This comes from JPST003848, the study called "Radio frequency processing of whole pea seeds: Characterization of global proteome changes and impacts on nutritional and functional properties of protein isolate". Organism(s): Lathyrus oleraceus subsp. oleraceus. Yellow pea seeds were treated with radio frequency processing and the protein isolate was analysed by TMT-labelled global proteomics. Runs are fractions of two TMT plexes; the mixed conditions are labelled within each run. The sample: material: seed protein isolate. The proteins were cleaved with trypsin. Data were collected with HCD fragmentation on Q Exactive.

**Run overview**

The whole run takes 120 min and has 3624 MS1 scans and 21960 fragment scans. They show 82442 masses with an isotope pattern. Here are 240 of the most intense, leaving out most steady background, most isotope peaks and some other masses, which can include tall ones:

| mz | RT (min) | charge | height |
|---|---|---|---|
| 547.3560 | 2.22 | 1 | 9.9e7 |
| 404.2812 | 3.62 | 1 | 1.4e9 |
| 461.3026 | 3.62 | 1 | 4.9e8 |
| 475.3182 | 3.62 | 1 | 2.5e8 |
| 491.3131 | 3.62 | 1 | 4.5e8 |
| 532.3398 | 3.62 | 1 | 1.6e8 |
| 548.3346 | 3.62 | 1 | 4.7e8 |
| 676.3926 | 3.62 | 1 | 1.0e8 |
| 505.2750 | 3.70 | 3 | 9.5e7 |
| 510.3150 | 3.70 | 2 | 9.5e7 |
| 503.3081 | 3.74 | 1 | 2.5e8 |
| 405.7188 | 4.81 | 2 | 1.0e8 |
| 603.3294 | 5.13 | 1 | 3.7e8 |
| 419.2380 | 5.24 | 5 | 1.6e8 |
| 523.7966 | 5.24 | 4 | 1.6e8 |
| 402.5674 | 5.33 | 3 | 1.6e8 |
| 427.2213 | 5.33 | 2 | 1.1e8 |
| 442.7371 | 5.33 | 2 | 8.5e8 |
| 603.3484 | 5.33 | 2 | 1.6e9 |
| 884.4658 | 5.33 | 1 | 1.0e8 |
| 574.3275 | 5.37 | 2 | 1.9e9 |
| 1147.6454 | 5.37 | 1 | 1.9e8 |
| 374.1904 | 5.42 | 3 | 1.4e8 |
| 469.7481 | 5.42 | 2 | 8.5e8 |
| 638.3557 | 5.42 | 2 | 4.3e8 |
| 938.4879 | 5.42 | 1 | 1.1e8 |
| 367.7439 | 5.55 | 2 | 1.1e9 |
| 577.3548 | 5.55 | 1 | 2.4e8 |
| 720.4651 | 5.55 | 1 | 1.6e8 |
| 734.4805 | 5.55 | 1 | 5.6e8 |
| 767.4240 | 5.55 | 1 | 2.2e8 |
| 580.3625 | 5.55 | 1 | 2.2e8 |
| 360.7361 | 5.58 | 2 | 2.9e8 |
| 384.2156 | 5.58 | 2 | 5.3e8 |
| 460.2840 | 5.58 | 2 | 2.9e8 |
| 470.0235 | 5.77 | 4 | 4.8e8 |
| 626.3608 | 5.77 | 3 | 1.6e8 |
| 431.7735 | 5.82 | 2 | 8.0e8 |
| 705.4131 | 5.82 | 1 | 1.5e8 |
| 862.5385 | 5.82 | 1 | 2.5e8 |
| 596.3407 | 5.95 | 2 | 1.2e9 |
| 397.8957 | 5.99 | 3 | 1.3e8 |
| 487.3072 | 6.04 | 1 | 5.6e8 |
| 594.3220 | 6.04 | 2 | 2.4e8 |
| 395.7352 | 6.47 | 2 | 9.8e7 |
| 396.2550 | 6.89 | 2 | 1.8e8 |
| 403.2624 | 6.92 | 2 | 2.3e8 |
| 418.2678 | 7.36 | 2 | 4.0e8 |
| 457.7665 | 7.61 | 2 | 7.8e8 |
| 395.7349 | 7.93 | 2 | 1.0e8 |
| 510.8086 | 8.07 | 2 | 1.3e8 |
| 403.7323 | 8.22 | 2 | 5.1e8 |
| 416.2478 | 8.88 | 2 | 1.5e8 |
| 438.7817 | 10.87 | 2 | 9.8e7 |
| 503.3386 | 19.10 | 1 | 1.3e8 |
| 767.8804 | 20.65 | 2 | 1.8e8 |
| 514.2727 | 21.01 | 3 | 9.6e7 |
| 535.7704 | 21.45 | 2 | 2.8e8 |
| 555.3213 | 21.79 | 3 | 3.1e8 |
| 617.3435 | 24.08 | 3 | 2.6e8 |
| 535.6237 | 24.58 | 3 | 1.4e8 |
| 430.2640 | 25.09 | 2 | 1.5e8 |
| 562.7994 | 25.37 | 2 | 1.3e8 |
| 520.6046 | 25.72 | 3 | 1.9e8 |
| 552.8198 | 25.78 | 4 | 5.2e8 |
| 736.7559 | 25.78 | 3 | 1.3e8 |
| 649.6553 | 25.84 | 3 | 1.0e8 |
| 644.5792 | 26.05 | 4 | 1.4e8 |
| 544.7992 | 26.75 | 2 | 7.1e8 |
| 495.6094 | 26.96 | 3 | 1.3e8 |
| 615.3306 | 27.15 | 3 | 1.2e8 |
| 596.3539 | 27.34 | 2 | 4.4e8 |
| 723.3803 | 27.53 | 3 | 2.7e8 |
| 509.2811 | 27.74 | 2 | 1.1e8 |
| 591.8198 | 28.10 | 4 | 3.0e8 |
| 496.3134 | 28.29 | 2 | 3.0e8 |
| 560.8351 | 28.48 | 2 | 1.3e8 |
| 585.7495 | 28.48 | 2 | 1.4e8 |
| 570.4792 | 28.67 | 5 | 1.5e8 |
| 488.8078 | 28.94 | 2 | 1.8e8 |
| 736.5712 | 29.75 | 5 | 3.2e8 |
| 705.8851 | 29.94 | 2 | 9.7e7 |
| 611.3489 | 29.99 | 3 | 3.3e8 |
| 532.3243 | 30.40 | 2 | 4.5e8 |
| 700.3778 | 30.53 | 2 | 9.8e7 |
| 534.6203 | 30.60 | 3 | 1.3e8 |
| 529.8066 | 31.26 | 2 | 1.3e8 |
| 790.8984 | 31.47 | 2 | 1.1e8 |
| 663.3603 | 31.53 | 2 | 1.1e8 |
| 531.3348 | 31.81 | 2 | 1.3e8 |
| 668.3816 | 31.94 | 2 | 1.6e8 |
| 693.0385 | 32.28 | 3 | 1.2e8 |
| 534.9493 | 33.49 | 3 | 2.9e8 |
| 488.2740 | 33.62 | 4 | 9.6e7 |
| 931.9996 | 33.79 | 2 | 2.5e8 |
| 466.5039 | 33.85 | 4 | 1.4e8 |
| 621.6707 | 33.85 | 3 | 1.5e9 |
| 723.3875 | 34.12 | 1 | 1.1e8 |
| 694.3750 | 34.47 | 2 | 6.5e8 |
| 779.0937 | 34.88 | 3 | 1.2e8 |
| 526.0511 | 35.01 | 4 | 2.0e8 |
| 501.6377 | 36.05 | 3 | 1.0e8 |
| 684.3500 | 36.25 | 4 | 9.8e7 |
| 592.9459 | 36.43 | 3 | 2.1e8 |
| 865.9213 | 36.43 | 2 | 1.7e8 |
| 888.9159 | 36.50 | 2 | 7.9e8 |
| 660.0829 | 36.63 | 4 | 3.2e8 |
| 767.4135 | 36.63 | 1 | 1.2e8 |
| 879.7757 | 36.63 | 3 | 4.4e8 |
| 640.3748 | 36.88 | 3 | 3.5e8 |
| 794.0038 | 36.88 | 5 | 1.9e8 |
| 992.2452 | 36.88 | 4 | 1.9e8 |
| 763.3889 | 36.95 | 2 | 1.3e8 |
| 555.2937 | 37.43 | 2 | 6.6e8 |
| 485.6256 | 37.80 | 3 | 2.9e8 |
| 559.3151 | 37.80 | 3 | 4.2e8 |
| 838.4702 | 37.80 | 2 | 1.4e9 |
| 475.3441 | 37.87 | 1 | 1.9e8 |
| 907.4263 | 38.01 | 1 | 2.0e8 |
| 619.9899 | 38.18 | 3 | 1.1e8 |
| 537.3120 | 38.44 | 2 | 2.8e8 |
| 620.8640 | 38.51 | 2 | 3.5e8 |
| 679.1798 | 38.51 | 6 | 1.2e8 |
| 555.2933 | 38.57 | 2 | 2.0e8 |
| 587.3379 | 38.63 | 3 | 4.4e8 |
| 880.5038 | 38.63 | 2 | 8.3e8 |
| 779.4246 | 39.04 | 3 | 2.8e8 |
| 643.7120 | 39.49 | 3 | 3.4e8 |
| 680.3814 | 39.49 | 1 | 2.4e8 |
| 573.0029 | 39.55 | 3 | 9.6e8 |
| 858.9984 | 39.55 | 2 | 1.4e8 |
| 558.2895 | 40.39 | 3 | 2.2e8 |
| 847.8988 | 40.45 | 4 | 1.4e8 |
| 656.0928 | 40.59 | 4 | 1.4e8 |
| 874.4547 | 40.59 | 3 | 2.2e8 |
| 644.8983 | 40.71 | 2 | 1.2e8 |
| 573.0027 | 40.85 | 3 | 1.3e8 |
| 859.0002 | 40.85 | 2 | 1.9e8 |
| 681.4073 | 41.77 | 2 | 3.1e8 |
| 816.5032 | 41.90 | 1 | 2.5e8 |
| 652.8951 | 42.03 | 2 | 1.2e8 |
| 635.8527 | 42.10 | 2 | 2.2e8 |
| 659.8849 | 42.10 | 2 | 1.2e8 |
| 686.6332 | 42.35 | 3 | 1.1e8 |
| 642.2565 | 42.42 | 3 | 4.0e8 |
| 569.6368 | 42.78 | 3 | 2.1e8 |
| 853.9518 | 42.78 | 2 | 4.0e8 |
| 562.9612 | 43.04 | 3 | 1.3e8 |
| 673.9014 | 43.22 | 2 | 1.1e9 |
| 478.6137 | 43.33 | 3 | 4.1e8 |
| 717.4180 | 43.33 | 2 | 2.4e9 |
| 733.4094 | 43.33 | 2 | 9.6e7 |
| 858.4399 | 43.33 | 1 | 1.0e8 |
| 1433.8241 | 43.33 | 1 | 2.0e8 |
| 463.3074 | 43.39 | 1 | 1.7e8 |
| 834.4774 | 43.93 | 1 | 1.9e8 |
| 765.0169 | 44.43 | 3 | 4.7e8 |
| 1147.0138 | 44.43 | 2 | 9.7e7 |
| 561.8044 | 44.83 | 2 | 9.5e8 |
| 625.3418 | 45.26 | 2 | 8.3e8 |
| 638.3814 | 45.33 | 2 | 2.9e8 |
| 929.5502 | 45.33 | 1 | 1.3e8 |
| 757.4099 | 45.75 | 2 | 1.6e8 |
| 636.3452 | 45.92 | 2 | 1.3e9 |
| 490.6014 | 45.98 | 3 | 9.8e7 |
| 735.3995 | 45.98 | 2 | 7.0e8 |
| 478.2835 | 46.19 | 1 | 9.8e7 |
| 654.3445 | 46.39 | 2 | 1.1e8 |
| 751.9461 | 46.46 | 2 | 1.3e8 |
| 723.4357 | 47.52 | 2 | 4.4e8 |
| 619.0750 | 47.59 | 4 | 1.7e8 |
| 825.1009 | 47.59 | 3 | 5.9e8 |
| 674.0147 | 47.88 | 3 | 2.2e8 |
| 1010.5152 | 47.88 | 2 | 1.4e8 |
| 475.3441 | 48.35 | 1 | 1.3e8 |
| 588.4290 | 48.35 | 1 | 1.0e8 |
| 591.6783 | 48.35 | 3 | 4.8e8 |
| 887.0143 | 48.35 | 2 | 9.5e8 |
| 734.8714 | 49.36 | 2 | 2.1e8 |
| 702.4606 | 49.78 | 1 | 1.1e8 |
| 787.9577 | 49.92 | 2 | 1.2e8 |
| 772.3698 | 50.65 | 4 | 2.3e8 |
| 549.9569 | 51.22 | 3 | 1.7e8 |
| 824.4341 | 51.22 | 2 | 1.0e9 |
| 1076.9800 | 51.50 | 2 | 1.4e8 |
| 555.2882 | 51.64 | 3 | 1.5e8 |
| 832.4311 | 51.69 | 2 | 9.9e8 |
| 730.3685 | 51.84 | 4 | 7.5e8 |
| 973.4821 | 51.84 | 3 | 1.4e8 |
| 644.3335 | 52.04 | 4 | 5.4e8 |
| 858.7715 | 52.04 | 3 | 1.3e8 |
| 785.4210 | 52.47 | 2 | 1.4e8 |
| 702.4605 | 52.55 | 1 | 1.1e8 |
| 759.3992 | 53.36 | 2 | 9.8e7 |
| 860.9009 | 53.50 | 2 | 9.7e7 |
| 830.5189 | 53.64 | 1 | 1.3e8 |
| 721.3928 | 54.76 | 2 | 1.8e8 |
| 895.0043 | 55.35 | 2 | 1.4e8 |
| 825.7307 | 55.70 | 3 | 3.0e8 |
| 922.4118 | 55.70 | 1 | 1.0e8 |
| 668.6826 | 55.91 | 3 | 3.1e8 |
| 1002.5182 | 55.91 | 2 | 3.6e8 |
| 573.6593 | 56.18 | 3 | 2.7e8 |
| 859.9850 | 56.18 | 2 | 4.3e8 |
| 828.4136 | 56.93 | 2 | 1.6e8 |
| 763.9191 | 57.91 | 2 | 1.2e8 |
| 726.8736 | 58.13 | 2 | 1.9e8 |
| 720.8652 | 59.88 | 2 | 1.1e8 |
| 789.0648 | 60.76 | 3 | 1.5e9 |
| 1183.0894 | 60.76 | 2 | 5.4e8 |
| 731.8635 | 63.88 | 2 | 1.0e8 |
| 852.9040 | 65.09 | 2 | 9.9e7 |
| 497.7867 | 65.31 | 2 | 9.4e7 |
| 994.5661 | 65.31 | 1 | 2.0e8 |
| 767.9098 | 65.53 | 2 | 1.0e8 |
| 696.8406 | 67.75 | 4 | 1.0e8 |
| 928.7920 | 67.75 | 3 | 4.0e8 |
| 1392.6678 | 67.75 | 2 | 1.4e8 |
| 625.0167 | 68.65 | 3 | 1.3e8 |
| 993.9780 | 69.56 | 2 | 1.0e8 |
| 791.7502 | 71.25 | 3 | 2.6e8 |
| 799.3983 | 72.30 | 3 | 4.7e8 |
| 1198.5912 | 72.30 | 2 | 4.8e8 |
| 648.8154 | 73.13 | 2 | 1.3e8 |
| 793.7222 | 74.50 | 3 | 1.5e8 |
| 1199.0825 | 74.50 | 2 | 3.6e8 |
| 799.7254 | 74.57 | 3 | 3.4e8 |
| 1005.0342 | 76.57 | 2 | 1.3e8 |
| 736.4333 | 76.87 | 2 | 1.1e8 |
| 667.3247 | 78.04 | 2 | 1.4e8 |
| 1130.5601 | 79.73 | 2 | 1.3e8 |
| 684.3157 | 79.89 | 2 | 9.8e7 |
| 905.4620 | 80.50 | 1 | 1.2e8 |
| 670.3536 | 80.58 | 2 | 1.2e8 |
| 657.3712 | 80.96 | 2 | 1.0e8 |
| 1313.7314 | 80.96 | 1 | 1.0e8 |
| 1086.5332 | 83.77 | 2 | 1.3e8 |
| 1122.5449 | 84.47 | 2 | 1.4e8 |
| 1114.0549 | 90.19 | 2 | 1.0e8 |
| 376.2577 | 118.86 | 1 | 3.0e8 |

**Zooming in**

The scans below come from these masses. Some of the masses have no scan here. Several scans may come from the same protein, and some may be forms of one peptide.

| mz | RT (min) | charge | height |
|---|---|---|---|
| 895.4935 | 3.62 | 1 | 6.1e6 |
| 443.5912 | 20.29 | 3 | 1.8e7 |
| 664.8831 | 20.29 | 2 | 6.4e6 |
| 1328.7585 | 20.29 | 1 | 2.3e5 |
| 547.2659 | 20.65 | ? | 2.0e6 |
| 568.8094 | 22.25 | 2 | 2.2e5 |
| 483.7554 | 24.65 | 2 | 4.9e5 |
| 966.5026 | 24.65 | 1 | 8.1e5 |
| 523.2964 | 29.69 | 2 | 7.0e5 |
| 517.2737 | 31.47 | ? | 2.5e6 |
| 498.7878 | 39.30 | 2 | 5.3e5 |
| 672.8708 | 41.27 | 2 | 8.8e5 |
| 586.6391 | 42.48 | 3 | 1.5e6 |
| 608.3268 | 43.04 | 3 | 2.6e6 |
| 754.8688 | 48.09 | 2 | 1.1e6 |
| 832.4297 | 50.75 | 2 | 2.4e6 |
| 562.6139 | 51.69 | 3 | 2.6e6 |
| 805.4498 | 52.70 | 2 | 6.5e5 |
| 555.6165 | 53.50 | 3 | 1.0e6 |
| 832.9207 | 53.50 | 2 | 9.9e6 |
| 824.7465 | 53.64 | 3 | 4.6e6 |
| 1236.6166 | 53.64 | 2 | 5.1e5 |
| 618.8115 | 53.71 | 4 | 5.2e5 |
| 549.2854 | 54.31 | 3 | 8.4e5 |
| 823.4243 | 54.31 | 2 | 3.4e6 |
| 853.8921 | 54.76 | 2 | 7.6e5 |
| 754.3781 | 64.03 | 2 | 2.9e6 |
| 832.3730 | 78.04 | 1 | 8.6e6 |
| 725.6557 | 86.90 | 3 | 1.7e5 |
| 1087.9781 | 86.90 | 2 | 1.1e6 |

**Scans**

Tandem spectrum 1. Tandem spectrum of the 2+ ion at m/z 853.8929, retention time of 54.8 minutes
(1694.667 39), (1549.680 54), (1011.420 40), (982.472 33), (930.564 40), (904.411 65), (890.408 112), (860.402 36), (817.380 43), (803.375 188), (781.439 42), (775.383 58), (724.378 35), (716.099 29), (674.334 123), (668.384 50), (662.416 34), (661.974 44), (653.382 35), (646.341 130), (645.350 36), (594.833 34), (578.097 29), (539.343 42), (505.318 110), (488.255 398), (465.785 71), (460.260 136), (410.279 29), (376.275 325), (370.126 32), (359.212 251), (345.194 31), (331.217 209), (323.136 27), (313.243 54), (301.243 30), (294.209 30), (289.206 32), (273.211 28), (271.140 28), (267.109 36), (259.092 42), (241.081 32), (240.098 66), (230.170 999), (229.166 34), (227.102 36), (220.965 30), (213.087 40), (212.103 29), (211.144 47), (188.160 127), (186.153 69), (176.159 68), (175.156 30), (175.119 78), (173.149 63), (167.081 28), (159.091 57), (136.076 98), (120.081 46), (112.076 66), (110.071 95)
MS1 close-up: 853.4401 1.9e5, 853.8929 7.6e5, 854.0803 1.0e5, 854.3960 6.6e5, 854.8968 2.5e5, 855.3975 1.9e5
Ions assigned:
imm Y 136.076
imm W 159.091
whole tag 230.170
a1 331.217
b1 359.212
y1 376.275
a2 460.260
b2 488.255
y2 505.318
a3 646.341
y3 668.384
b3 674.334
a4 775.383
b4 803.375
y4 817.380
b5 890.408
y5 904.411
Interpretation: [+229.1629]-EEWESC[+45.9877]YEK[+229.1629], good
Protein: Gamma-interferon-inducible lysosomal thiol reductase (KIW84_054388, A0A9D4WV69)

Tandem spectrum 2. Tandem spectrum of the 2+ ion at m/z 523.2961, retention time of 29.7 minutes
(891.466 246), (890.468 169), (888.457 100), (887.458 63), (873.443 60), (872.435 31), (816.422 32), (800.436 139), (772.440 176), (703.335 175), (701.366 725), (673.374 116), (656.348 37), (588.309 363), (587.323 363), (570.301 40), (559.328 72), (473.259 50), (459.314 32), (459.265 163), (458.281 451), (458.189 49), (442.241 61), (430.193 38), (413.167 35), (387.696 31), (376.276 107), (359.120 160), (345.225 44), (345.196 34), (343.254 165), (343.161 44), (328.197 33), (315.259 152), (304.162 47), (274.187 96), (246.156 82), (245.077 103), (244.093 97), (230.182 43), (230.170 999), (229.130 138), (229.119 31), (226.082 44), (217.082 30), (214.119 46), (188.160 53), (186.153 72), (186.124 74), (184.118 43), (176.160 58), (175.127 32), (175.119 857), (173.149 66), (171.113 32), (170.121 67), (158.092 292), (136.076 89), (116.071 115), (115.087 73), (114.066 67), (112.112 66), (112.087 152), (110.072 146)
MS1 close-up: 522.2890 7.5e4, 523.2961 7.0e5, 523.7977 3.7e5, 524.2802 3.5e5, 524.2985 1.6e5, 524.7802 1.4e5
Ions assigned:
imm R-NH3 112.087
y1-NH3 158.092
int(VA) 171.113
y1 175.119
int(NV-CO) 186.124
int(NV) 214.119
int(DE-CO) 217.082
int(EN-H2O) 226.082
y2-NH3 229.130
whole tag 230.170
int(EN) 244.093
int(DE) 245.077
y2 246.156
a1 315.259
y3-NH3 328.197
int(ENV) 343.161
b1 343.254
y3 345.225
int(DEN) 359.120
y4-NH3 442.241
int(DENV) 458.189
b2 458.281
y4 459.265
a3 559.328
y5-H2O 570.301
b3 587.323
y5 588.309
a4 673.374
b4 701.366
y6 703.335
a5 772.440
b5 800.436
Interpretation: (tmt)-IDENVAR, firm
Protein: non-specific serine/threonine protein kinase (KIW84_071080, A0A9D4VHW2)

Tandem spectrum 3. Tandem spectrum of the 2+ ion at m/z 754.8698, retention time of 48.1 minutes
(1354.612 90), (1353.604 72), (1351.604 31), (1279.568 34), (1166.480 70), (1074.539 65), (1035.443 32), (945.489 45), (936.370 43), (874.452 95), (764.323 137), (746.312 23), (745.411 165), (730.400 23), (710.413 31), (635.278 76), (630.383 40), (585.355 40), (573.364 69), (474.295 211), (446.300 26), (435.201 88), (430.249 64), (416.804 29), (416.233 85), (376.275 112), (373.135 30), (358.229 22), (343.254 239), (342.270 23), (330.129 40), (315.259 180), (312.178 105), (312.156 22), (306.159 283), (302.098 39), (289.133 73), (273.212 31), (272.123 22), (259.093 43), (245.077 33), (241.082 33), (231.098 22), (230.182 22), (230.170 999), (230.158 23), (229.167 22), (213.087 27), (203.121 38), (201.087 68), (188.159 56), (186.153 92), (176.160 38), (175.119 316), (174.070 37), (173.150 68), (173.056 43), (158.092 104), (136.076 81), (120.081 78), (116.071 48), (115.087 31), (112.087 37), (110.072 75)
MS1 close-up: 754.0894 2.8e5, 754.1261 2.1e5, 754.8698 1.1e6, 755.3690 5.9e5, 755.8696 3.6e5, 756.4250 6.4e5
Ions assigned:
imm R-NH3 112.087
y1-NH3 158.092
int(GD) 173.056
y1 175.119
int(EA) 201.087
whole tag 230.170
int(EE-CO) 231.098
int(EE-H2O) 241.082
int(DE) 245.077
int(EE) 259.093
int(VGD) 272.123
y2-NH3 289.133
int(GDE) 302.098
y2 306.159
a1 315.259
int(EAE) 330.129
b1 343.254
int(GDEA) 373.135
y3 435.201
a2 446.300
b2 474.295
b3 573.364
b4 630.383
y5 635.278
b5 745.411
y6-H2O 746.312
y6 764.323
b6 874.452
y8 936.370
b7 945.489
y9 1035.443
b8 1074.539
y10 1166.480
Interpretation: (tmt)-IMVGDEAEEMR, firm
Protein: Glycosyltransferase (KIW84_073258, A0A9D4ZWD0)

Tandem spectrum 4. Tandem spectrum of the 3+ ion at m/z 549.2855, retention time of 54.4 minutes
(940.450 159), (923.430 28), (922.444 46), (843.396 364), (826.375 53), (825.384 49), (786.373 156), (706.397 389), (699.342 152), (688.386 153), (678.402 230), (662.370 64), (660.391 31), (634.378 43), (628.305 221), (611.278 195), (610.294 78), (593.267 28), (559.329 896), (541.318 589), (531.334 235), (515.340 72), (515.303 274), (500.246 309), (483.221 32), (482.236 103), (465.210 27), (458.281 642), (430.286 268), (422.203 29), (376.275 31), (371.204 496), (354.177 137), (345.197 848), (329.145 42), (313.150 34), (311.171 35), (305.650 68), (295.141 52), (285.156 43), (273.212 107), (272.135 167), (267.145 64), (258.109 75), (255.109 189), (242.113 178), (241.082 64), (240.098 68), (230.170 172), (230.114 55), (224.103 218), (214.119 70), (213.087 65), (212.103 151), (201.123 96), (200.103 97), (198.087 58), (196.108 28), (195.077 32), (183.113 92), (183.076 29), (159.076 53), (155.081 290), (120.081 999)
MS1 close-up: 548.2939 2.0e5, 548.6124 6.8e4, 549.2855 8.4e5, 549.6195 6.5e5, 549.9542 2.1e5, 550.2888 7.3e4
Ions assigned:
imm F 120.081
int(PG) 155.081
int(SA) 159.076
int(AQ) 200.103
int(QE-CO) 230.114
whole tag 230.170
int(QE-H2O) 240.098
y4-NH3²⁺ 242.113
y2-NH3 255.109
int(QE) 258.109
y2 272.135
y5-H2O²⁺ 305.650
int(PGSA) 313.150
int(AQE) 329.145
b1 345.197
y3-NH3 354.177
y3 371.204
y8²⁺ 422.203
a2 430.286
b2 458.281
y4-H2O 482.236
y4-NH3 483.221
y4 500.246
a3 531.334
b3-H2O 541.318
b3 559.329
y5-H2O 610.294
y5-NH3 611.278
y5 628.305
a4 678.402
b4-H2O 688.386
y6 699.342
b4 706.397
y7 786.373
y8-H2O 825.384
y8-NH3 826.375
y8 843.396
y9-H2O 922.444
y9-NH3 923.430
y9 940.450
Interpretation: (tmt)-DLTFPGSAQEVD(-h2o)R, good
Protein: Cupin type-1 domain-containing protein (KIW84_050650, A0A9D5AEW2)

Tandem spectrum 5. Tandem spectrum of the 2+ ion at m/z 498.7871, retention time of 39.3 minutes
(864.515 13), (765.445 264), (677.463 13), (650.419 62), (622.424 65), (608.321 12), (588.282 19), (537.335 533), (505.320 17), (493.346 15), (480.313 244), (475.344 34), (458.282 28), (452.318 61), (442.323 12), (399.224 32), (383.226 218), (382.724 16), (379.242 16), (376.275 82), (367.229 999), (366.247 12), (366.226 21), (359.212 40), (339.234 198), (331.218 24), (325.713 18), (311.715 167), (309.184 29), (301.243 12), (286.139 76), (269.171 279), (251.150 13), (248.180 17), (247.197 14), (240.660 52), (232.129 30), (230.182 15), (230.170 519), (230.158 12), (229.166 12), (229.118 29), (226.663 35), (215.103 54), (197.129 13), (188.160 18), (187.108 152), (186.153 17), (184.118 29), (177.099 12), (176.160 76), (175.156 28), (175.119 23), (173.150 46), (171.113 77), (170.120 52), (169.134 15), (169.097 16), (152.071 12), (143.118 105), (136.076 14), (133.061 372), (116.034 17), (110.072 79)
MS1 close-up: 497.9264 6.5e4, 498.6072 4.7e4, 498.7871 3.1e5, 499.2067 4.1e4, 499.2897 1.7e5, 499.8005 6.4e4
Ions assigned:
imm H 110.072
y1-NH3 116.034
y1 133.061
int(IG-CO) 143.118
int(IG) 171.113
y2-NH3 215.103
int(ID) 229.118
whole tag 230.170
y2 232.129
int(GID) 286.139
b4²⁺ 325.713
a1 339.234
b1 367.229
b5²⁺ 383.226
int(IGID) 399.224
a2 452.318
b2 480.313
b3 537.335
a4 622.424
b4 650.419
b5 765.445
b6 864.515
Interpretation: (tmt)-HIGIDVN, firm
Protein: Lectin (LECA, P02867)

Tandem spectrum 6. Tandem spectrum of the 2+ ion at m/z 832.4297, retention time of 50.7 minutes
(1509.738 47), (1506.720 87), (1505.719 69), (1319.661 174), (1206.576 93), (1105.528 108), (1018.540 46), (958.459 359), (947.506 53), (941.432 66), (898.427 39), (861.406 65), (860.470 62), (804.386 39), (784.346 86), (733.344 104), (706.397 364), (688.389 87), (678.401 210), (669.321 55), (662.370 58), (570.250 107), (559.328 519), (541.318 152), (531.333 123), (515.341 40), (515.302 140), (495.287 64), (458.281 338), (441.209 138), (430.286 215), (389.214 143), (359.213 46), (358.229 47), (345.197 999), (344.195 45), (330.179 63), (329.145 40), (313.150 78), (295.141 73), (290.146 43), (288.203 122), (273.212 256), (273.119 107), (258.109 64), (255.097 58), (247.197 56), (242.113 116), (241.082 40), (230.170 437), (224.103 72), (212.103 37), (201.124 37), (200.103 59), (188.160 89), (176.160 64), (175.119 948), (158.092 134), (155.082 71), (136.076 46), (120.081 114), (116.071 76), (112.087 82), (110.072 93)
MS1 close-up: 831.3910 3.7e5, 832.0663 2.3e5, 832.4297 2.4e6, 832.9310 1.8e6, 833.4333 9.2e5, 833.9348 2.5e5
Against scan 4, the neutral mass is about 18.01 Da heavier. The peaks in common include scan 4's b1, b2, b3 and b4. Shifted by that mass: that scan's y2 to 290.146, y3 to 389.214, y7 to 804.386, y8 to 861.406, y9 to 958.459.
Ions assigned:
imm R-NH3 112.087
imm F 120.081
int(PG) 155.082
y1-NH3 158.092
y1 175.119
int(AQ) 200.103
int(PGS-H2O) 224.103
whole tag 230.170
int(PGS) 242.113
int(QE) 258.109
y2-NH3 273.119
y2 290.146
int(PGSA) 313.150
int(AQE) 329.145
b1 345.197
y3 389.214
a2 430.286
int(PGSAQ) 441.209
b2 458.281
a3 531.333
b3-H2O 541.318
b3 559.328
int(PGSAQE) 570.250
a4 678.401
b4-H2O 688.389
b4 706.397
y7 804.386
b6 860.470
y8 861.406
y9-NH3 941.432
b7 947.506
y9 958.459
b8 1018.540
y10 1105.528
y11 1206.576
y12 1319.661
Interpretation: (tmt)-DLTFPGSAQEVDR, firm
Protein: Cupin type-1 domain-containing protein (KIW84_050650, A0A9D5AEW2)

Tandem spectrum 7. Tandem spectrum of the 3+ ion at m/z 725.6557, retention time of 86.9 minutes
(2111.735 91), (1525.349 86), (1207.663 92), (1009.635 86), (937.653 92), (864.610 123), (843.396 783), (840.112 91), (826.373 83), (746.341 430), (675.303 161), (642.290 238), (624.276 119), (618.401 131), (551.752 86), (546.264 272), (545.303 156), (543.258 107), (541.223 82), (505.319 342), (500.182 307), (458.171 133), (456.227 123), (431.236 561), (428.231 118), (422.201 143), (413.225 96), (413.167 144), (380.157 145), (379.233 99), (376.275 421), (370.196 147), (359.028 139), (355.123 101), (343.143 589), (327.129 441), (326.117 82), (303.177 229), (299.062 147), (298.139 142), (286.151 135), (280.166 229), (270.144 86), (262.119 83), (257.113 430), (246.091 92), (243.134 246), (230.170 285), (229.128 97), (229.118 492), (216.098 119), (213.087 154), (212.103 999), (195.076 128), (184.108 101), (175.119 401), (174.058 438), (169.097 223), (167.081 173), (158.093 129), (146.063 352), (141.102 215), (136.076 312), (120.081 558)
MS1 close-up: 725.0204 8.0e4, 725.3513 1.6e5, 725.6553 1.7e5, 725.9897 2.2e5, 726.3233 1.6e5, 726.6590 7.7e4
Ions assigned:
a1 146.063
y1-NH3 158.093
b1 174.058
y1 175.119
y2-NH3 286.151
int(PAE) 298.139
y2 303.177
int(DPN) 327.129
int(PNM) 343.143
int(PAED) 413.167
y3-H2O 413.225
y7²⁺ 422.201
y3 431.236
int(PNMI) 456.227
int(DPNM) 458.171
b4 500.182
int(PAEDQ) 541.223
y4 546.264
int(PNMIAD) 642.290
y5 675.303
y6 746.341
y7-NH3 826.373
y7 843.396
Interpretation: (ac)-MDPNMIADMASLPAEDQQR, firm
Protein: Uncharacterized protein (KIW84_060109, A0A9D4W0G5)

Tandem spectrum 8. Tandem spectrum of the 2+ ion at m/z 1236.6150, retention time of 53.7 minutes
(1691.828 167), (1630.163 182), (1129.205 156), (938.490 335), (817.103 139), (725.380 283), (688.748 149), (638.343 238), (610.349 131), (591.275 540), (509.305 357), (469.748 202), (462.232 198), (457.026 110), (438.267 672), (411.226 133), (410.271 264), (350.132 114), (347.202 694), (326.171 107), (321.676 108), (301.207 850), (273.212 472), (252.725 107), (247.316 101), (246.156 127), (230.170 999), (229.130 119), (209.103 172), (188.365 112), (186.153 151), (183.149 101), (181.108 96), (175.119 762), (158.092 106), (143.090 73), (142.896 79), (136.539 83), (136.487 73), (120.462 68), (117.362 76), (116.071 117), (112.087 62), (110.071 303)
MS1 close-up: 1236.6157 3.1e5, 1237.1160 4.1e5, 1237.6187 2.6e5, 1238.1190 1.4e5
Ions assigned:
imm H 110.071
imm R-NH3 112.087
y1-NH3 158.092
y1 175.119
int(HA-CO) 181.108
int(HA) 209.103
y2-NH3 229.130
whole tag 230.170
y2 246.156
a1 273.212
b1 301.207
int(PLD) 326.171
y3 347.202
a2 410.271
b2 438.267
y4 462.232
b3 509.305
y5 591.275
a4 610.349
b4 638.343
b5 725.380
b7 938.490
Interpretation: (tmt)-AHAESVNLQFETPLDEDTAR, firm
Protein: aspartate-semialdehyde dehydrogenase (KIW84_070154, A0A9D4VFF3)

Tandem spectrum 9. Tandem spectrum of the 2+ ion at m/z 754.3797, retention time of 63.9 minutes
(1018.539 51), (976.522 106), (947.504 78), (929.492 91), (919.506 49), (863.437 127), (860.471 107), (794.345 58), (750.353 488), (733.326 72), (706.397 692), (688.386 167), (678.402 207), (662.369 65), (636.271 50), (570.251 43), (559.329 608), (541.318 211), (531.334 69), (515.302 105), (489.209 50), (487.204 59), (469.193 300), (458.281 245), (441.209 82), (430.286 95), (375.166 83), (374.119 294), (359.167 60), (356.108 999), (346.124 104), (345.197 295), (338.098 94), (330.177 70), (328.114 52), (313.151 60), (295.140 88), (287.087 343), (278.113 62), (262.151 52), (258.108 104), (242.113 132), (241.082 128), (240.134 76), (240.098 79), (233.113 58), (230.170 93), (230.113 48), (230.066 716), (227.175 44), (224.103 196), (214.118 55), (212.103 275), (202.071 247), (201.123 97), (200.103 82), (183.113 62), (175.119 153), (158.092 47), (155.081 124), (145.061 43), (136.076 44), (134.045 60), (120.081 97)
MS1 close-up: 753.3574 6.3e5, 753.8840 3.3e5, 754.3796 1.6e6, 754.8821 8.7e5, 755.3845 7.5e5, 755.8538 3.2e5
Against scan 6, the neutral mass is about 156.10 Da lighter. Recurring here: that scan's b1, b2, b3, b4, b6, b7 and b8. Shifted by that mass: scan 6's y2 to 134.045 (y1 here), y3 to 233.113 (y2 here).
Ions assigned:
imm F 120.081
y1 134.045
int(PGS-H2O) 224.103
whole tag 230.170
y2 233.113
int(PGS) 242.113
int(PGSA) 313.151
b1 345.197
a2 430.286
int(PGSAQ) 441.209
b2 458.281
a3 531.334
b3-H2O 541.318
b3 559.329
int(PGSAQE) 570.251
a4 678.402
b4-H2O 688.386
b4 706.397
b6 860.471
a7 919.506
b7-H2O 929.492
b7 947.504
b8 1018.539
Interpretation: (tmt)-DLTFPGSAQEVD, firm
Protein: Cupin type-1 domain-containing protein (KIW84_050650, A0A9D5AEW2)

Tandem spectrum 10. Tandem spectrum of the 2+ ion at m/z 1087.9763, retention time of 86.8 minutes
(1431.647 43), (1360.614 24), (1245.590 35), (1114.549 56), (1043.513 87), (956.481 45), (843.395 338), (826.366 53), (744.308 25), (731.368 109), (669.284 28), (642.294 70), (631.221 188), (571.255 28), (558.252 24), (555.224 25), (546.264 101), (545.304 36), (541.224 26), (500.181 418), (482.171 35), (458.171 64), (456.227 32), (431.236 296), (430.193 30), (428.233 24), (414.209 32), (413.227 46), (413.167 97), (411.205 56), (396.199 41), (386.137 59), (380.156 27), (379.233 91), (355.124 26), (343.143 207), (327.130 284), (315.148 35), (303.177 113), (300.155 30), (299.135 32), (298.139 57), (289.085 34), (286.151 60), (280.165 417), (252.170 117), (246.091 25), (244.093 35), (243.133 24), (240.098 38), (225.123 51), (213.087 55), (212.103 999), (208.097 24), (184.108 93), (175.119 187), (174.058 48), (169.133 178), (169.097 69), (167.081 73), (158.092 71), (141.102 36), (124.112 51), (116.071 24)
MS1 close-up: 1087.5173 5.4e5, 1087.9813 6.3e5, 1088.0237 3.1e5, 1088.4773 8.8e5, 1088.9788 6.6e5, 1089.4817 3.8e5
Same neutral mass as scan 7, in a different charge state and at about the same time. The peaks in common include scan 7's b1, b4, y1, y2, y3, y4 and y7.
Ions assigned:
y1-NH3 158.092
b1 174.058
y1 175.119
y2-NH3 286.151
b2 289.085
int(PAE) 298.139
int(IAD) 300.155
y2 303.177
int(DPN) 327.130
int(PNM) 343.143
b3 386.137
int(PAED) 413.167
y3-H2O 413.227
y3-NH3 414.209
y3 431.236
int(PNMI) 456.227
int(DPNM) 458.171
b4-H2O 482.171
b4 500.181
int(PAEDQ) 541.224
y4 546.264
b5 631.221
int(PNMIAD) 642.294
int(PAEDQQ) 669.284
b6 744.308
y7-NH3 826.366
y7 843.395
y8 956.481
y9 1043.513
y10 1114.549
y11 1245.590
y12 1360.614
y13 1431.647
Interpretation: (ac)-MDPNMIADMASLPAEDQQR, firm
Protein: Uncharacterized protein (KIW84_060109, A0A9D4W0G5)

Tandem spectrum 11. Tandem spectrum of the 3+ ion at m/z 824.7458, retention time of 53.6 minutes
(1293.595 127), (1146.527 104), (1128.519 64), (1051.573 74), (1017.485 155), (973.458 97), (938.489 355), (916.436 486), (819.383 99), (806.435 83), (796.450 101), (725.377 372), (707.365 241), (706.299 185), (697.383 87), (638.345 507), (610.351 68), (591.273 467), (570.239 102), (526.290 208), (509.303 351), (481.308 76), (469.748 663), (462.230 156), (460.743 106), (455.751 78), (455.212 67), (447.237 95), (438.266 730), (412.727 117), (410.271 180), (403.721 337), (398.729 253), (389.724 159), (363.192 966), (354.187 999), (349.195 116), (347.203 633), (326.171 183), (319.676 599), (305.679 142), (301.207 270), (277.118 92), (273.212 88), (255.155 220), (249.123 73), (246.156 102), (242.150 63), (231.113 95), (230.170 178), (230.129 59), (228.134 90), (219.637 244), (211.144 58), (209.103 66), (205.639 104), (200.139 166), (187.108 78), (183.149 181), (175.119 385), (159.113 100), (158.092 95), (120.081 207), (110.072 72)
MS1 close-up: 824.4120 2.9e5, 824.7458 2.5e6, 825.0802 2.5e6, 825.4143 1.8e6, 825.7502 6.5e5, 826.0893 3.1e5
Same neutral mass as scan 8, at another charge and at about the same time. Shared peaks include scan 8's b4, b5, b7, y1, y2, y3, y4 and y5.
Ions assigned:
imm H 110.072
imm F 120.081
y1-NH3 158.092
int(SV-CO) 159.113
y1 175.119
int(PL-CO) 183.149
int(SV) 187.108
int(NL-CO) 200.139
int(HA) 209.103
int(PL) 211.144
b2²⁺ 219.637
int(NL) 228.134
whole tag 230.170
int(LQ) 242.150
y2 246.156
int(FE-CO) 249.123
b3²⁺ 255.155
a1 273.212
int(FE) 277.118
b1 301.207
b4²⁺ 319.676
int(PLD) 326.171
y3 347.203
b5-H2O²⁺ 354.187
b5²⁺ 363.192
b6-H2O²⁺ 403.721
a2 410.271
b6²⁺ 412.727
b2 438.266
int(PLDE) 455.212
b7-H2O²⁺ 460.743
y4 462.230
b7²⁺ 469.748
a3 481.308
b3 509.303
b8²⁺ 526.290
int(PLDED) 570.239
y5 591.273
a4 610.351
b4 638.345
a5 697.383
y6 706.299
b5-H2O 707.365
b5 725.377
b6-H2O 806.435
y7 819.383
y8 916.436
b7 938.489
y17-H2O²⁺ 973.458
y9 1017.485
b8 1051.573
y10-H2O 1128.519
y10 1146.527
y11 1293.595
Interpretation: (tmt)-AHAESVNLQFETPLDEDTAR, firm
Protein: aspartate-semialdehyde dehydrogenase (KIW84_070154, A0A9D4VFF3)

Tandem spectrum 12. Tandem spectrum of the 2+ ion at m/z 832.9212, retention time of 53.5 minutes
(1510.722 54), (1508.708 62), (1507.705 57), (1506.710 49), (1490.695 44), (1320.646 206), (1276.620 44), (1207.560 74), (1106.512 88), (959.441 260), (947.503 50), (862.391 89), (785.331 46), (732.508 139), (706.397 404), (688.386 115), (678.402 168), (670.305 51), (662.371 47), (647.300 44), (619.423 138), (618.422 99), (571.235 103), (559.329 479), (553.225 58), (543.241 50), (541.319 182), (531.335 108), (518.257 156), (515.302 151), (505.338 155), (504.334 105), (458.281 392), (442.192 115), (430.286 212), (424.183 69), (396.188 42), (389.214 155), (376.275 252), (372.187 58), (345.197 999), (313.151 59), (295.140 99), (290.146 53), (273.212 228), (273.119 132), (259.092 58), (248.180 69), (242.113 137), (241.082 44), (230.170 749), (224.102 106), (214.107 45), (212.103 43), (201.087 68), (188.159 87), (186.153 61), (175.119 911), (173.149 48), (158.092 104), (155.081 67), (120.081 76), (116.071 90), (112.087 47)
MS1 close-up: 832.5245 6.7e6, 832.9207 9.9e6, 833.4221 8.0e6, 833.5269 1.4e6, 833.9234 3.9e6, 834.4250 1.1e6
Relative to scan 6, the neutral mass is about 0.98 Da heavier. The peaks in common include that scan's b1, b2, b3, b4, b7, y1, y2 and y3. Moved by the same mass: scan 6's y8 to 862.391, y9 to 959.441, y10 to 1106.512, y11 to 1207.560, y12 to 1320.646.
Ions assigned:
imm R-NH3 112.087
imm F 120.081
int(PG) 155.081
y1-NH3 158.092
y1 175.119
int(AQ(deam)) 201.087
int(PGS-H2O) 224.102
whole tag 230.170
int(Q(deam)E-H2O) 241.082
int(PGS) 242.113
int(Q(deam)E) 259.092
y2-NH3 273.119
y2 290.146
int(PGSA) 313.151
b1 345.197
y3-NH3 372.187
y3 389.214
a2 430.286
int(PGSAQ(deam)) 442.192
b2 458.281
y4 518.257
a3 531.335
b3-H2O 541.319
b3 559.329
int(PGSAQ(deam)E) 571.235
y5 647.300
a4 678.402
b4-H2O 688.386
b4 706.397
y8 862.391
b7 947.503
y9 959.441
y10 1106.512
y11 1207.560
b10 1276.620
y12 1320.646
Interpretation: (tmt)-DLTFPGSAQ(deam)EVDR, firm
Protein: Cupin type-1 domain-containing protein (KIW84_050650, A0A9D5AEW2)

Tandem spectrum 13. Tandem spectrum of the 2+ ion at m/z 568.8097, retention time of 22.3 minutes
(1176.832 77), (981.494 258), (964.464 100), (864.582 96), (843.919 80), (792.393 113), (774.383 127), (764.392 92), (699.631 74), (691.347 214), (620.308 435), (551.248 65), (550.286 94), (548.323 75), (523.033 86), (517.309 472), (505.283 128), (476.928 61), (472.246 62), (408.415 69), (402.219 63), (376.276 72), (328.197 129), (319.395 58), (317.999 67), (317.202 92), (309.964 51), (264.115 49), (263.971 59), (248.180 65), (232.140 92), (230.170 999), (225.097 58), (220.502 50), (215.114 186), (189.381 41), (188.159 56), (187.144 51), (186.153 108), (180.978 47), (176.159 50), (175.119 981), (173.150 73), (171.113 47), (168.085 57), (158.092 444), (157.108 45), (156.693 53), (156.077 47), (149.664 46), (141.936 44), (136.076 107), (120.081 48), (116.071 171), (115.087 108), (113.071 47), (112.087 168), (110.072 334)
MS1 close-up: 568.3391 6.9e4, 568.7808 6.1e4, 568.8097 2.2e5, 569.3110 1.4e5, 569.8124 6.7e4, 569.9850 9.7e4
Ions assigned:
imm R-NH3 112.087
y1-H2O 157.108
y1-NH3 158.092
int(LG) 171.113
y1 175.119
y2-NH3 215.114
whole tag 230.170
y2 232.140
b1 317.202
y3-NH3 328.197
b3 505.283
y5 517.309
b4 620.308
b5 691.347
b6-H2O 774.383
b6 792.393
Interpretation: (tmt)-SSTDATLGR, firm
Protein: pyruvate decarboxylase (KIW84_034119, A0A9D4XXQ2)

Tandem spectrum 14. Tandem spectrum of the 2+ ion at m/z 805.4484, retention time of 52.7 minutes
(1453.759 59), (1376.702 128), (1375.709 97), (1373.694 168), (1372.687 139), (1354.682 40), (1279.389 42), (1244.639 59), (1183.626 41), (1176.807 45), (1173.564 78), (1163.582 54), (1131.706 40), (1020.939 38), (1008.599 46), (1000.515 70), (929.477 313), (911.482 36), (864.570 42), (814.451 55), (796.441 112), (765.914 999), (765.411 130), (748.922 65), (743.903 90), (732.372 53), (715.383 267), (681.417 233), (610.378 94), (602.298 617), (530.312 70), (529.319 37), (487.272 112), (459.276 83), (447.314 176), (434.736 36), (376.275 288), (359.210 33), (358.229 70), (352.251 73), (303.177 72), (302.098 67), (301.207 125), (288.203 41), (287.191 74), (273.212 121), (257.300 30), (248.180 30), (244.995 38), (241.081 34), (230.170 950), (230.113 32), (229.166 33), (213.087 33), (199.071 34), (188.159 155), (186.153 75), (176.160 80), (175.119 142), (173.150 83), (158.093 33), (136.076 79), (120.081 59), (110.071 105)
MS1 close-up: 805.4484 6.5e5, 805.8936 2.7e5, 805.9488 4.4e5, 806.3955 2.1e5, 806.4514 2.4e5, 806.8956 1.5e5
Ions assigned:
imm Y 136.076
whole tag 230.170
a1 273.212
b1 301.207
int(GED) 302.098
b2 358.229
y1 376.275
y2 447.314
a3 459.276
b3 487.272
b4 602.298
y3 610.378
y4 681.417
b5 715.383
y5 796.441
b6 814.451
b7 929.477
b8 1000.515
y7 1008.599
b9 1163.582
Interpretation: (tmt)-AGEDLVDAYAK(tmt), firm
Protein: Serine protease eda2 (KIW84_042964, A0A9D4XE43)

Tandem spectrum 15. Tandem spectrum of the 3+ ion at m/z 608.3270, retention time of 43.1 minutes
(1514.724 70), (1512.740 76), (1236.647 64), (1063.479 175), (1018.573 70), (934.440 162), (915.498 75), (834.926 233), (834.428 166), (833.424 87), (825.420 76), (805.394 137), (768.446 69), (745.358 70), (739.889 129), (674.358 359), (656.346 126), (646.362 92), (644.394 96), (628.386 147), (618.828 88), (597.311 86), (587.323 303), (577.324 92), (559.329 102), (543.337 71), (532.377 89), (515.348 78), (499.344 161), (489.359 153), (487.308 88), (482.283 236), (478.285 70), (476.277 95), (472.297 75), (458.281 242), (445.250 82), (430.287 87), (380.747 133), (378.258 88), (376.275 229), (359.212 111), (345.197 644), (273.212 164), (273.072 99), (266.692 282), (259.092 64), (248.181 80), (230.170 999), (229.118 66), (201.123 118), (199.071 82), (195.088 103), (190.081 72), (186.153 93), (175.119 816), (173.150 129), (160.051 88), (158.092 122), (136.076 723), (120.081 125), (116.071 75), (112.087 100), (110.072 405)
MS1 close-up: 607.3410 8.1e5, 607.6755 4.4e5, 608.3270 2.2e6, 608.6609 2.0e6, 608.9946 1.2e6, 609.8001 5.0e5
Ions assigned:
imm R-NH3 112.087
y1-NH3 158.092
y1 175.119
int(EV-CO) 201.123
int(EV) 229.118
whole tag 230.170
int(EE) 259.092
y2²⁺ 266.692
b1 345.197
y4²⁺ 380.747
a2 430.287
b2 458.281
int(EK(tmt)) 487.308
y2-NH3 515.348
y2 532.377
a3 559.329
b3 587.323
y8²⁺ 618.828
y3-NH3 644.394
a4 646.362
b4-H2O 656.346
b4 674.358
y10²⁺ 739.889
b5 805.394
b6 934.440
y6 1018.573
b7 1063.479
y8 1236.647
Interpretation: (tmt)-DIESMEEVEK(tmt)R, firm
Protein: Endoplasmic reticulum transmembrane protein (KIW84_010763, A0A9D4YNS5)

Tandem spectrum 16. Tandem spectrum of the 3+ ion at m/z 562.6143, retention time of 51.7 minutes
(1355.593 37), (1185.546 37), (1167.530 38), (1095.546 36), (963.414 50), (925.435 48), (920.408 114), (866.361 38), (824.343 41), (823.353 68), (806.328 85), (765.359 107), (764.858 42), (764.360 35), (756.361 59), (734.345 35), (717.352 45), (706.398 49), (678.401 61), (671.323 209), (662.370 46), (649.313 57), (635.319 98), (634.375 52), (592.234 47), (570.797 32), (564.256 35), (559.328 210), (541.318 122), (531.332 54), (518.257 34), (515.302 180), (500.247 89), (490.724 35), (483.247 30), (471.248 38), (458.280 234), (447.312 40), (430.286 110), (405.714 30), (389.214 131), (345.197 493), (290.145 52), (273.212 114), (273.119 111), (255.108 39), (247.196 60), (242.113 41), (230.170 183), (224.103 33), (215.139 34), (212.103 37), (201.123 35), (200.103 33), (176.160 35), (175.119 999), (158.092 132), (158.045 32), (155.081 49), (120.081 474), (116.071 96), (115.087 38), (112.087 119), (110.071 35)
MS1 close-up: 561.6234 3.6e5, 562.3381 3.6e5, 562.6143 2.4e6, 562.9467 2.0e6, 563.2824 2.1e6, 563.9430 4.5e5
Ions assigned: none
Interpretation: unknown

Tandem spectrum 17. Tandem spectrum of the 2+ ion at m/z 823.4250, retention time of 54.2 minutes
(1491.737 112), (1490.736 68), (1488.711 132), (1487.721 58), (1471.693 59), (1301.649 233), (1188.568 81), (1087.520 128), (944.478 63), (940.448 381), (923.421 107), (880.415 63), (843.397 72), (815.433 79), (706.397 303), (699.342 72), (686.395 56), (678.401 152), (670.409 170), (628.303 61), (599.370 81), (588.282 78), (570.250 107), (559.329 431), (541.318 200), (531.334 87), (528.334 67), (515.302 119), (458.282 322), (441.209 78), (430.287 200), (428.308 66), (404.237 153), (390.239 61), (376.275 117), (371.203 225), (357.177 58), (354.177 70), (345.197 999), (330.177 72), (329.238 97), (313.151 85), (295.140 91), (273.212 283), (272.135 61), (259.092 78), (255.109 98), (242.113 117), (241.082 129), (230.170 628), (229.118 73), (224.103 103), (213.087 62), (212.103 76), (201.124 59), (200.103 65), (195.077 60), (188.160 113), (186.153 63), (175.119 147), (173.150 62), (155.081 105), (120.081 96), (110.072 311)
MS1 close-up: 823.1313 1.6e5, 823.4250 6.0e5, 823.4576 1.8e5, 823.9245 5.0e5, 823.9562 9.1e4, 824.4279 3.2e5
The same neutral mass as scan 4, at another charge and at about the same time. The peaks in common include that scan's b3, b4, y2, y3, y5, y6, y8 and y9.
Ions assigned:
imm F 120.081
int(PG) 155.081
y1 175.119
int(AQ) 200.103
int(EV-CO) 201.124
int(PGS-H2O) 224.103
int(EV) 229.118
whole tag 230.170
int(PGS) 242.113
y2-NH3 255.109
y2 272.135
int(PGSA) 313.151
b1 345.197
y3-NH3 354.177
int(QEV) 357.177
y3 371.203
a2 430.287
int(PGSAQ) 441.209
b2 458.282
a3 531.334
b3-H2O 541.318
b3 559.329
int(PGSAQE) 570.250
y5 628.303
a4 678.401
y6 699.342
b4 706.397
y8 843.397
y9-NH3 923.421
y9 940.448
y10 1087.520
y11 1188.568
y12 1301.649
Interpretation: (tmt)-DLTFPGSAQEVD(-h2o)R, good
Protein: Cupin type-1 domain-containing protein (KIW84_050650, A0A9D5AEW2)

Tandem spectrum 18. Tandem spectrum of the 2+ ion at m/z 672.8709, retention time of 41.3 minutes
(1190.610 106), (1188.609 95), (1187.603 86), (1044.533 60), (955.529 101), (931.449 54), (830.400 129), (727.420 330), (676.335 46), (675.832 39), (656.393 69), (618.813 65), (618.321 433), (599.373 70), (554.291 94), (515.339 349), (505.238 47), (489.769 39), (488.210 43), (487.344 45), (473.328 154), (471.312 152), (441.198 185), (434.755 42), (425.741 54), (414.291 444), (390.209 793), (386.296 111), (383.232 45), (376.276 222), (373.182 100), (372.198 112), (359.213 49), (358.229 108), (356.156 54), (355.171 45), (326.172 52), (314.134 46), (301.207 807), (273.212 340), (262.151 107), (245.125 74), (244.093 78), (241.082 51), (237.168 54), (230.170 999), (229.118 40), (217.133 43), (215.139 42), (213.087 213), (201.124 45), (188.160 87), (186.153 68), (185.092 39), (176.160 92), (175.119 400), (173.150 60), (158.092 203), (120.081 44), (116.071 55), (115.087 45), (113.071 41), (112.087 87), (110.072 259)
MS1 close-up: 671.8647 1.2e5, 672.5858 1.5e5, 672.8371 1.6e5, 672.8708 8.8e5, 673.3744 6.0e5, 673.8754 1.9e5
Ions assigned:
imm R-NH3 112.087
y1-NH3 158.092
y1 175.119
int(PD-CO) 185.092
int(DL-CO) 201.124
int(PD) 213.087
int(IT) 215.139
int(DL) 229.118
whole tag 230.170
int(DQ) 244.093
y2-NH3 245.125
y2 262.151
a1 273.212
b1 301.207
int(TPD) 314.134
int(PDL) 326.172
y3-H2O 372.198
y3-NH3 373.182
a2 386.296
y3 390.209
b2 414.291
int(PDLD) 441.198
a3 487.344
y4-NH3 488.210
y4 505.238
b3 515.339
y5 618.321
b5 727.420
y7 830.400
y8 931.449
b7 955.529
y9 1044.533
Interpretation: (tmt)-AITPDLDQSR, firm
Protein: ATP-dependent (S)-NAD(P)H-hydrate dehydratase (KIW84_014939, A0A9D5H090)

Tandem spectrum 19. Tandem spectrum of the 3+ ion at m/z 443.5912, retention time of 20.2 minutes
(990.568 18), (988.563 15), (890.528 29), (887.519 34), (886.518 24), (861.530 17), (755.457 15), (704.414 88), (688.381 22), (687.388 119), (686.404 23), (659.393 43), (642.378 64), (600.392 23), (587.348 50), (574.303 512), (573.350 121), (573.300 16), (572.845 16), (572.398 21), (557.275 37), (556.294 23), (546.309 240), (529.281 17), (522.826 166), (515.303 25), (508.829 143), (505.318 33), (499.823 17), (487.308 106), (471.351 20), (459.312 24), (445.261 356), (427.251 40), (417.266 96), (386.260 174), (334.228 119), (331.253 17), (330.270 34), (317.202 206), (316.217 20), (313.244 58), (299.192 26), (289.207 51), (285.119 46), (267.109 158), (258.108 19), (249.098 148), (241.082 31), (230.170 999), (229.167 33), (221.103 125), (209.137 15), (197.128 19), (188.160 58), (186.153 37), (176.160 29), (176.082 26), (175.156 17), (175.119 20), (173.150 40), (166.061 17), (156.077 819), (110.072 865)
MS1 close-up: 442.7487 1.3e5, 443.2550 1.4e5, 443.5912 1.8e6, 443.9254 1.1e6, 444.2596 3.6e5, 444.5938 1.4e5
Ions assigned:
imm H 110.072
y1 156.077
whole tag 230.170
int(QE) 258.108
y2-H2O 267.109
y2 285.119
a1 289.207
b1 317.202
a2 417.266
b2-H2O 427.251
b2 445.261
int(K(tmt)E-CO) 459.312
int(IK(tmt)) 471.351
int(K(tmt)E) 487.308
b5²⁺ 522.826
a3 546.309
b3-H2O 556.294
b3-NH3 557.275
b3 574.303
b6²⁺ 587.348
int(EIK(tmt)) 600.392
y3 642.378
a4 659.393
b4 687.388
y4 755.457
Interpretation: (tmt)-SQEIK(tmt)EH, firm
Protein: Cupin type-1 domain-containing protein (KIW84_050650, A0A9D5AEW2)

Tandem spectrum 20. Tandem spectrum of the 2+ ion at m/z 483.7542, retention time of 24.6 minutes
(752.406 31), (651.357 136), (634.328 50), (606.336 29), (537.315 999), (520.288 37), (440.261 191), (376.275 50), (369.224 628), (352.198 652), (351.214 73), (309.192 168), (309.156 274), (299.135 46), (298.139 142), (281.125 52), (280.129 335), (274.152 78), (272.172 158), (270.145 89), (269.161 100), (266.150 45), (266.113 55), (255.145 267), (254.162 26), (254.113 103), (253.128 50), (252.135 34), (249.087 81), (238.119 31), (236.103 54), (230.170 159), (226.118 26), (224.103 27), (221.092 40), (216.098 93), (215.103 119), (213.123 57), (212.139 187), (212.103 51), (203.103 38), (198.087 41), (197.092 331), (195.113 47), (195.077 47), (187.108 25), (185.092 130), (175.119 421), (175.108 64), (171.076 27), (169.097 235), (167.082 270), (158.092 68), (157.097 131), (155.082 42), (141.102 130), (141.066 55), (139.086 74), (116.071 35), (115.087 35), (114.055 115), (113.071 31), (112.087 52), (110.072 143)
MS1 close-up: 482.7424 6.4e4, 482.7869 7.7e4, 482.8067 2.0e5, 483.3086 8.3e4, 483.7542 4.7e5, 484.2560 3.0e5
Ions assigned:
imm R-NH3 112.087
b1 114.055
int(PA-CO) 141.102
y1-NH3 158.092
int(PA) 169.097
int(TT-CO) 175.108
y1 175.119
int(TT-H2O) 185.092
a2 187.108
int(PP) 195.113
b2-H2O 197.092
int(TN-H2O) 198.087
int(TT) 203.103
int(NP) 212.103
b2 215.103
int(TN) 216.098
y2-H2O 254.162
y2-NH3 255.145
int(PAP) 266.150
y5²⁺ 269.161
y2 272.172
b3-H2O 298.139
y3-H2O 351.214
y3-NH3 352.198
y3 369.224
y4 440.261
y5-NH3 520.288
y5 537.315
y6-NH3 634.328
y6 651.357
y7 752.406
Interpretation: (ac)-ATTNPAPPR, firm
Protein: Small ribosomal subunit protein uS2 (KIW84_031094, A0A9D4XPP7)

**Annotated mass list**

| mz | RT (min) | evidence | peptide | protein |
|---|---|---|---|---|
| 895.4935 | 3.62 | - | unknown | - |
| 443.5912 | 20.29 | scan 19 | (tmt)-SQEIK(tmt)EH | Cupin type-1 domain-containing protein (A0A9D5AEW2) |
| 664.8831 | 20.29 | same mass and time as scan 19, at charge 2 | (tmt)-SQEIK(tmt)EH | Cupin type-1 domain-containing protein (A0A9D5AEW2) |
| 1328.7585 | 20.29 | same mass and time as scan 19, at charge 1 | (tmt)-SQEIK(tmt)EH | Cupin type-1 domain-containing protein (A0A9D5AEW2) |
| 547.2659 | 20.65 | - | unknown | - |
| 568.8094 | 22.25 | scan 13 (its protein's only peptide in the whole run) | (tmt)-SSTDATLGR | pyruvate decarboxylase (A0A9D4XXQ2) (rests on one peptide) |
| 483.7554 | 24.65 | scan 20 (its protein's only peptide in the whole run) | (ac)-ATTNPAPPR | Small ribosomal subunit protein uS2 (A0A9D4XPP7) (rests on one peptide) |
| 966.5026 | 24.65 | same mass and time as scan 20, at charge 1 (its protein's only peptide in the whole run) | (ac)-ATTNPAPPR | Small ribosomal subunit protein uS2 (A0A9D4XPP7) (rests on one peptide) |
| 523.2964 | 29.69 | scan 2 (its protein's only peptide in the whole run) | (tmt)-IDENVAR | non-specific serine/threonine protein kinase (A0A9D4VHW2) (rests on one peptide) |
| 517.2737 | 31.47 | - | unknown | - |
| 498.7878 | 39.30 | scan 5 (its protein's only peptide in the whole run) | (tmt)-HIGIDVN | LECA (rests on one peptide) |
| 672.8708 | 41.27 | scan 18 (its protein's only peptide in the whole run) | (tmt)-AITPDLDQSR | ATP-dependent (S)-NAD(P)H-hydrate dehydratase (A0A9D5H090) (rests on one peptide) |
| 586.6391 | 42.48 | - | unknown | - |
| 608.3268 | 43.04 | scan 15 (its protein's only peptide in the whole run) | (tmt)-DIESMEEVEK(tmt)R | Endoplasmic reticulum transmembrane protein (A0A9D4YNS5) (rests on one peptide) |
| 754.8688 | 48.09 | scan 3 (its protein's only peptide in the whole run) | (tmt)-IMVGDEAEEMR | Glycosyltransferase (A0A9D4ZWD0) (rests on one peptide) |
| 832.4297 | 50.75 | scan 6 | (tmt)-DLTFPGSAQEVDR | Cupin type-1 domain-containing protein (A0A9D5AEW2) |
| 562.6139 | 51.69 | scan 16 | unknown | - |
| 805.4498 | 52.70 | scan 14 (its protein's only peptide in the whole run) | (tmt)-AGEDLVDAYAK(tmt) | Serine protease eda2 (A0A9D4XE43) (rests on one peptide) |
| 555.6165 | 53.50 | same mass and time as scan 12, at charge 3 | (tmt)-DLTFPGSAQ(deam)EVDR | Cupin type-1 domain-containing protein (A0A9D5AEW2) |
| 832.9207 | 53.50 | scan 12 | (tmt)-DLTFPGSAQ(deam)EVDR | Cupin type-1 domain-containing protein (A0A9D5AEW2) |
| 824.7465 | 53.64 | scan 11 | (tmt)-AHAESVNLQFETPLDEDTAR | aspartate-semialdehyde dehydrogenase (A0A9D4VFF3) |
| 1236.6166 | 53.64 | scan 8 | (tmt)-AHAESVNLQFETPLDEDTAR | aspartate-semialdehyde dehydrogenase (A0A9D4VFF3) |
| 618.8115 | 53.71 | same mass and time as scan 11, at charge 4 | (tmt)-AHAESVNLQFETPLDEDTAR | aspartate-semialdehyde dehydrogenase (A0A9D4VFF3) |
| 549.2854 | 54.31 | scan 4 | (tmt)-DLTFPGSAQEVD(-h2o)R | Cupin type-1 domain-containing protein (A0A9D5AEW2) |
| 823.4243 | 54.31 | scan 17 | (tmt)-DLTFPGSAQEVD(-h2o)R | Cupin type-1 domain-containing protein (A0A9D5AEW2) |
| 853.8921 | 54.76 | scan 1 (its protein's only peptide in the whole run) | [+229.1629]-EEWESC[+45.9877]YEK[+229.1629] | Gamma-interferon-inducible lysosomal thiol reductase (A0A9D4WV69) (rests on one peptide) |
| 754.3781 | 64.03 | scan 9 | (tmt)-DLTFPGSAQEVD | Cupin type-1 domain-containing protein (A0A9D5AEW2) |
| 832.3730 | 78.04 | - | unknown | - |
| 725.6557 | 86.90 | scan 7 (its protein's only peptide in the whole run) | (ac)-MDPNMIADMASLPAEDQQR | Uncharacterized protein (A0A9D4W0G5) (rests on one peptide) |
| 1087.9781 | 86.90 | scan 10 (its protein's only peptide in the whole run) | (ac)-MDPNMIADMASLPAEDQQR | Uncharacterized protein (A0A9D4W0G5) (rests on one peptide) |

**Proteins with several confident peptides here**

- Scans 4, 6, 9, 12, 17 and 19: 3 peptides of Cupin type-1 domain-containing protein (KIW84_050650, A0A9D5AEW2). These scans cover residues 415-427 and 449-455 of its 463 residues.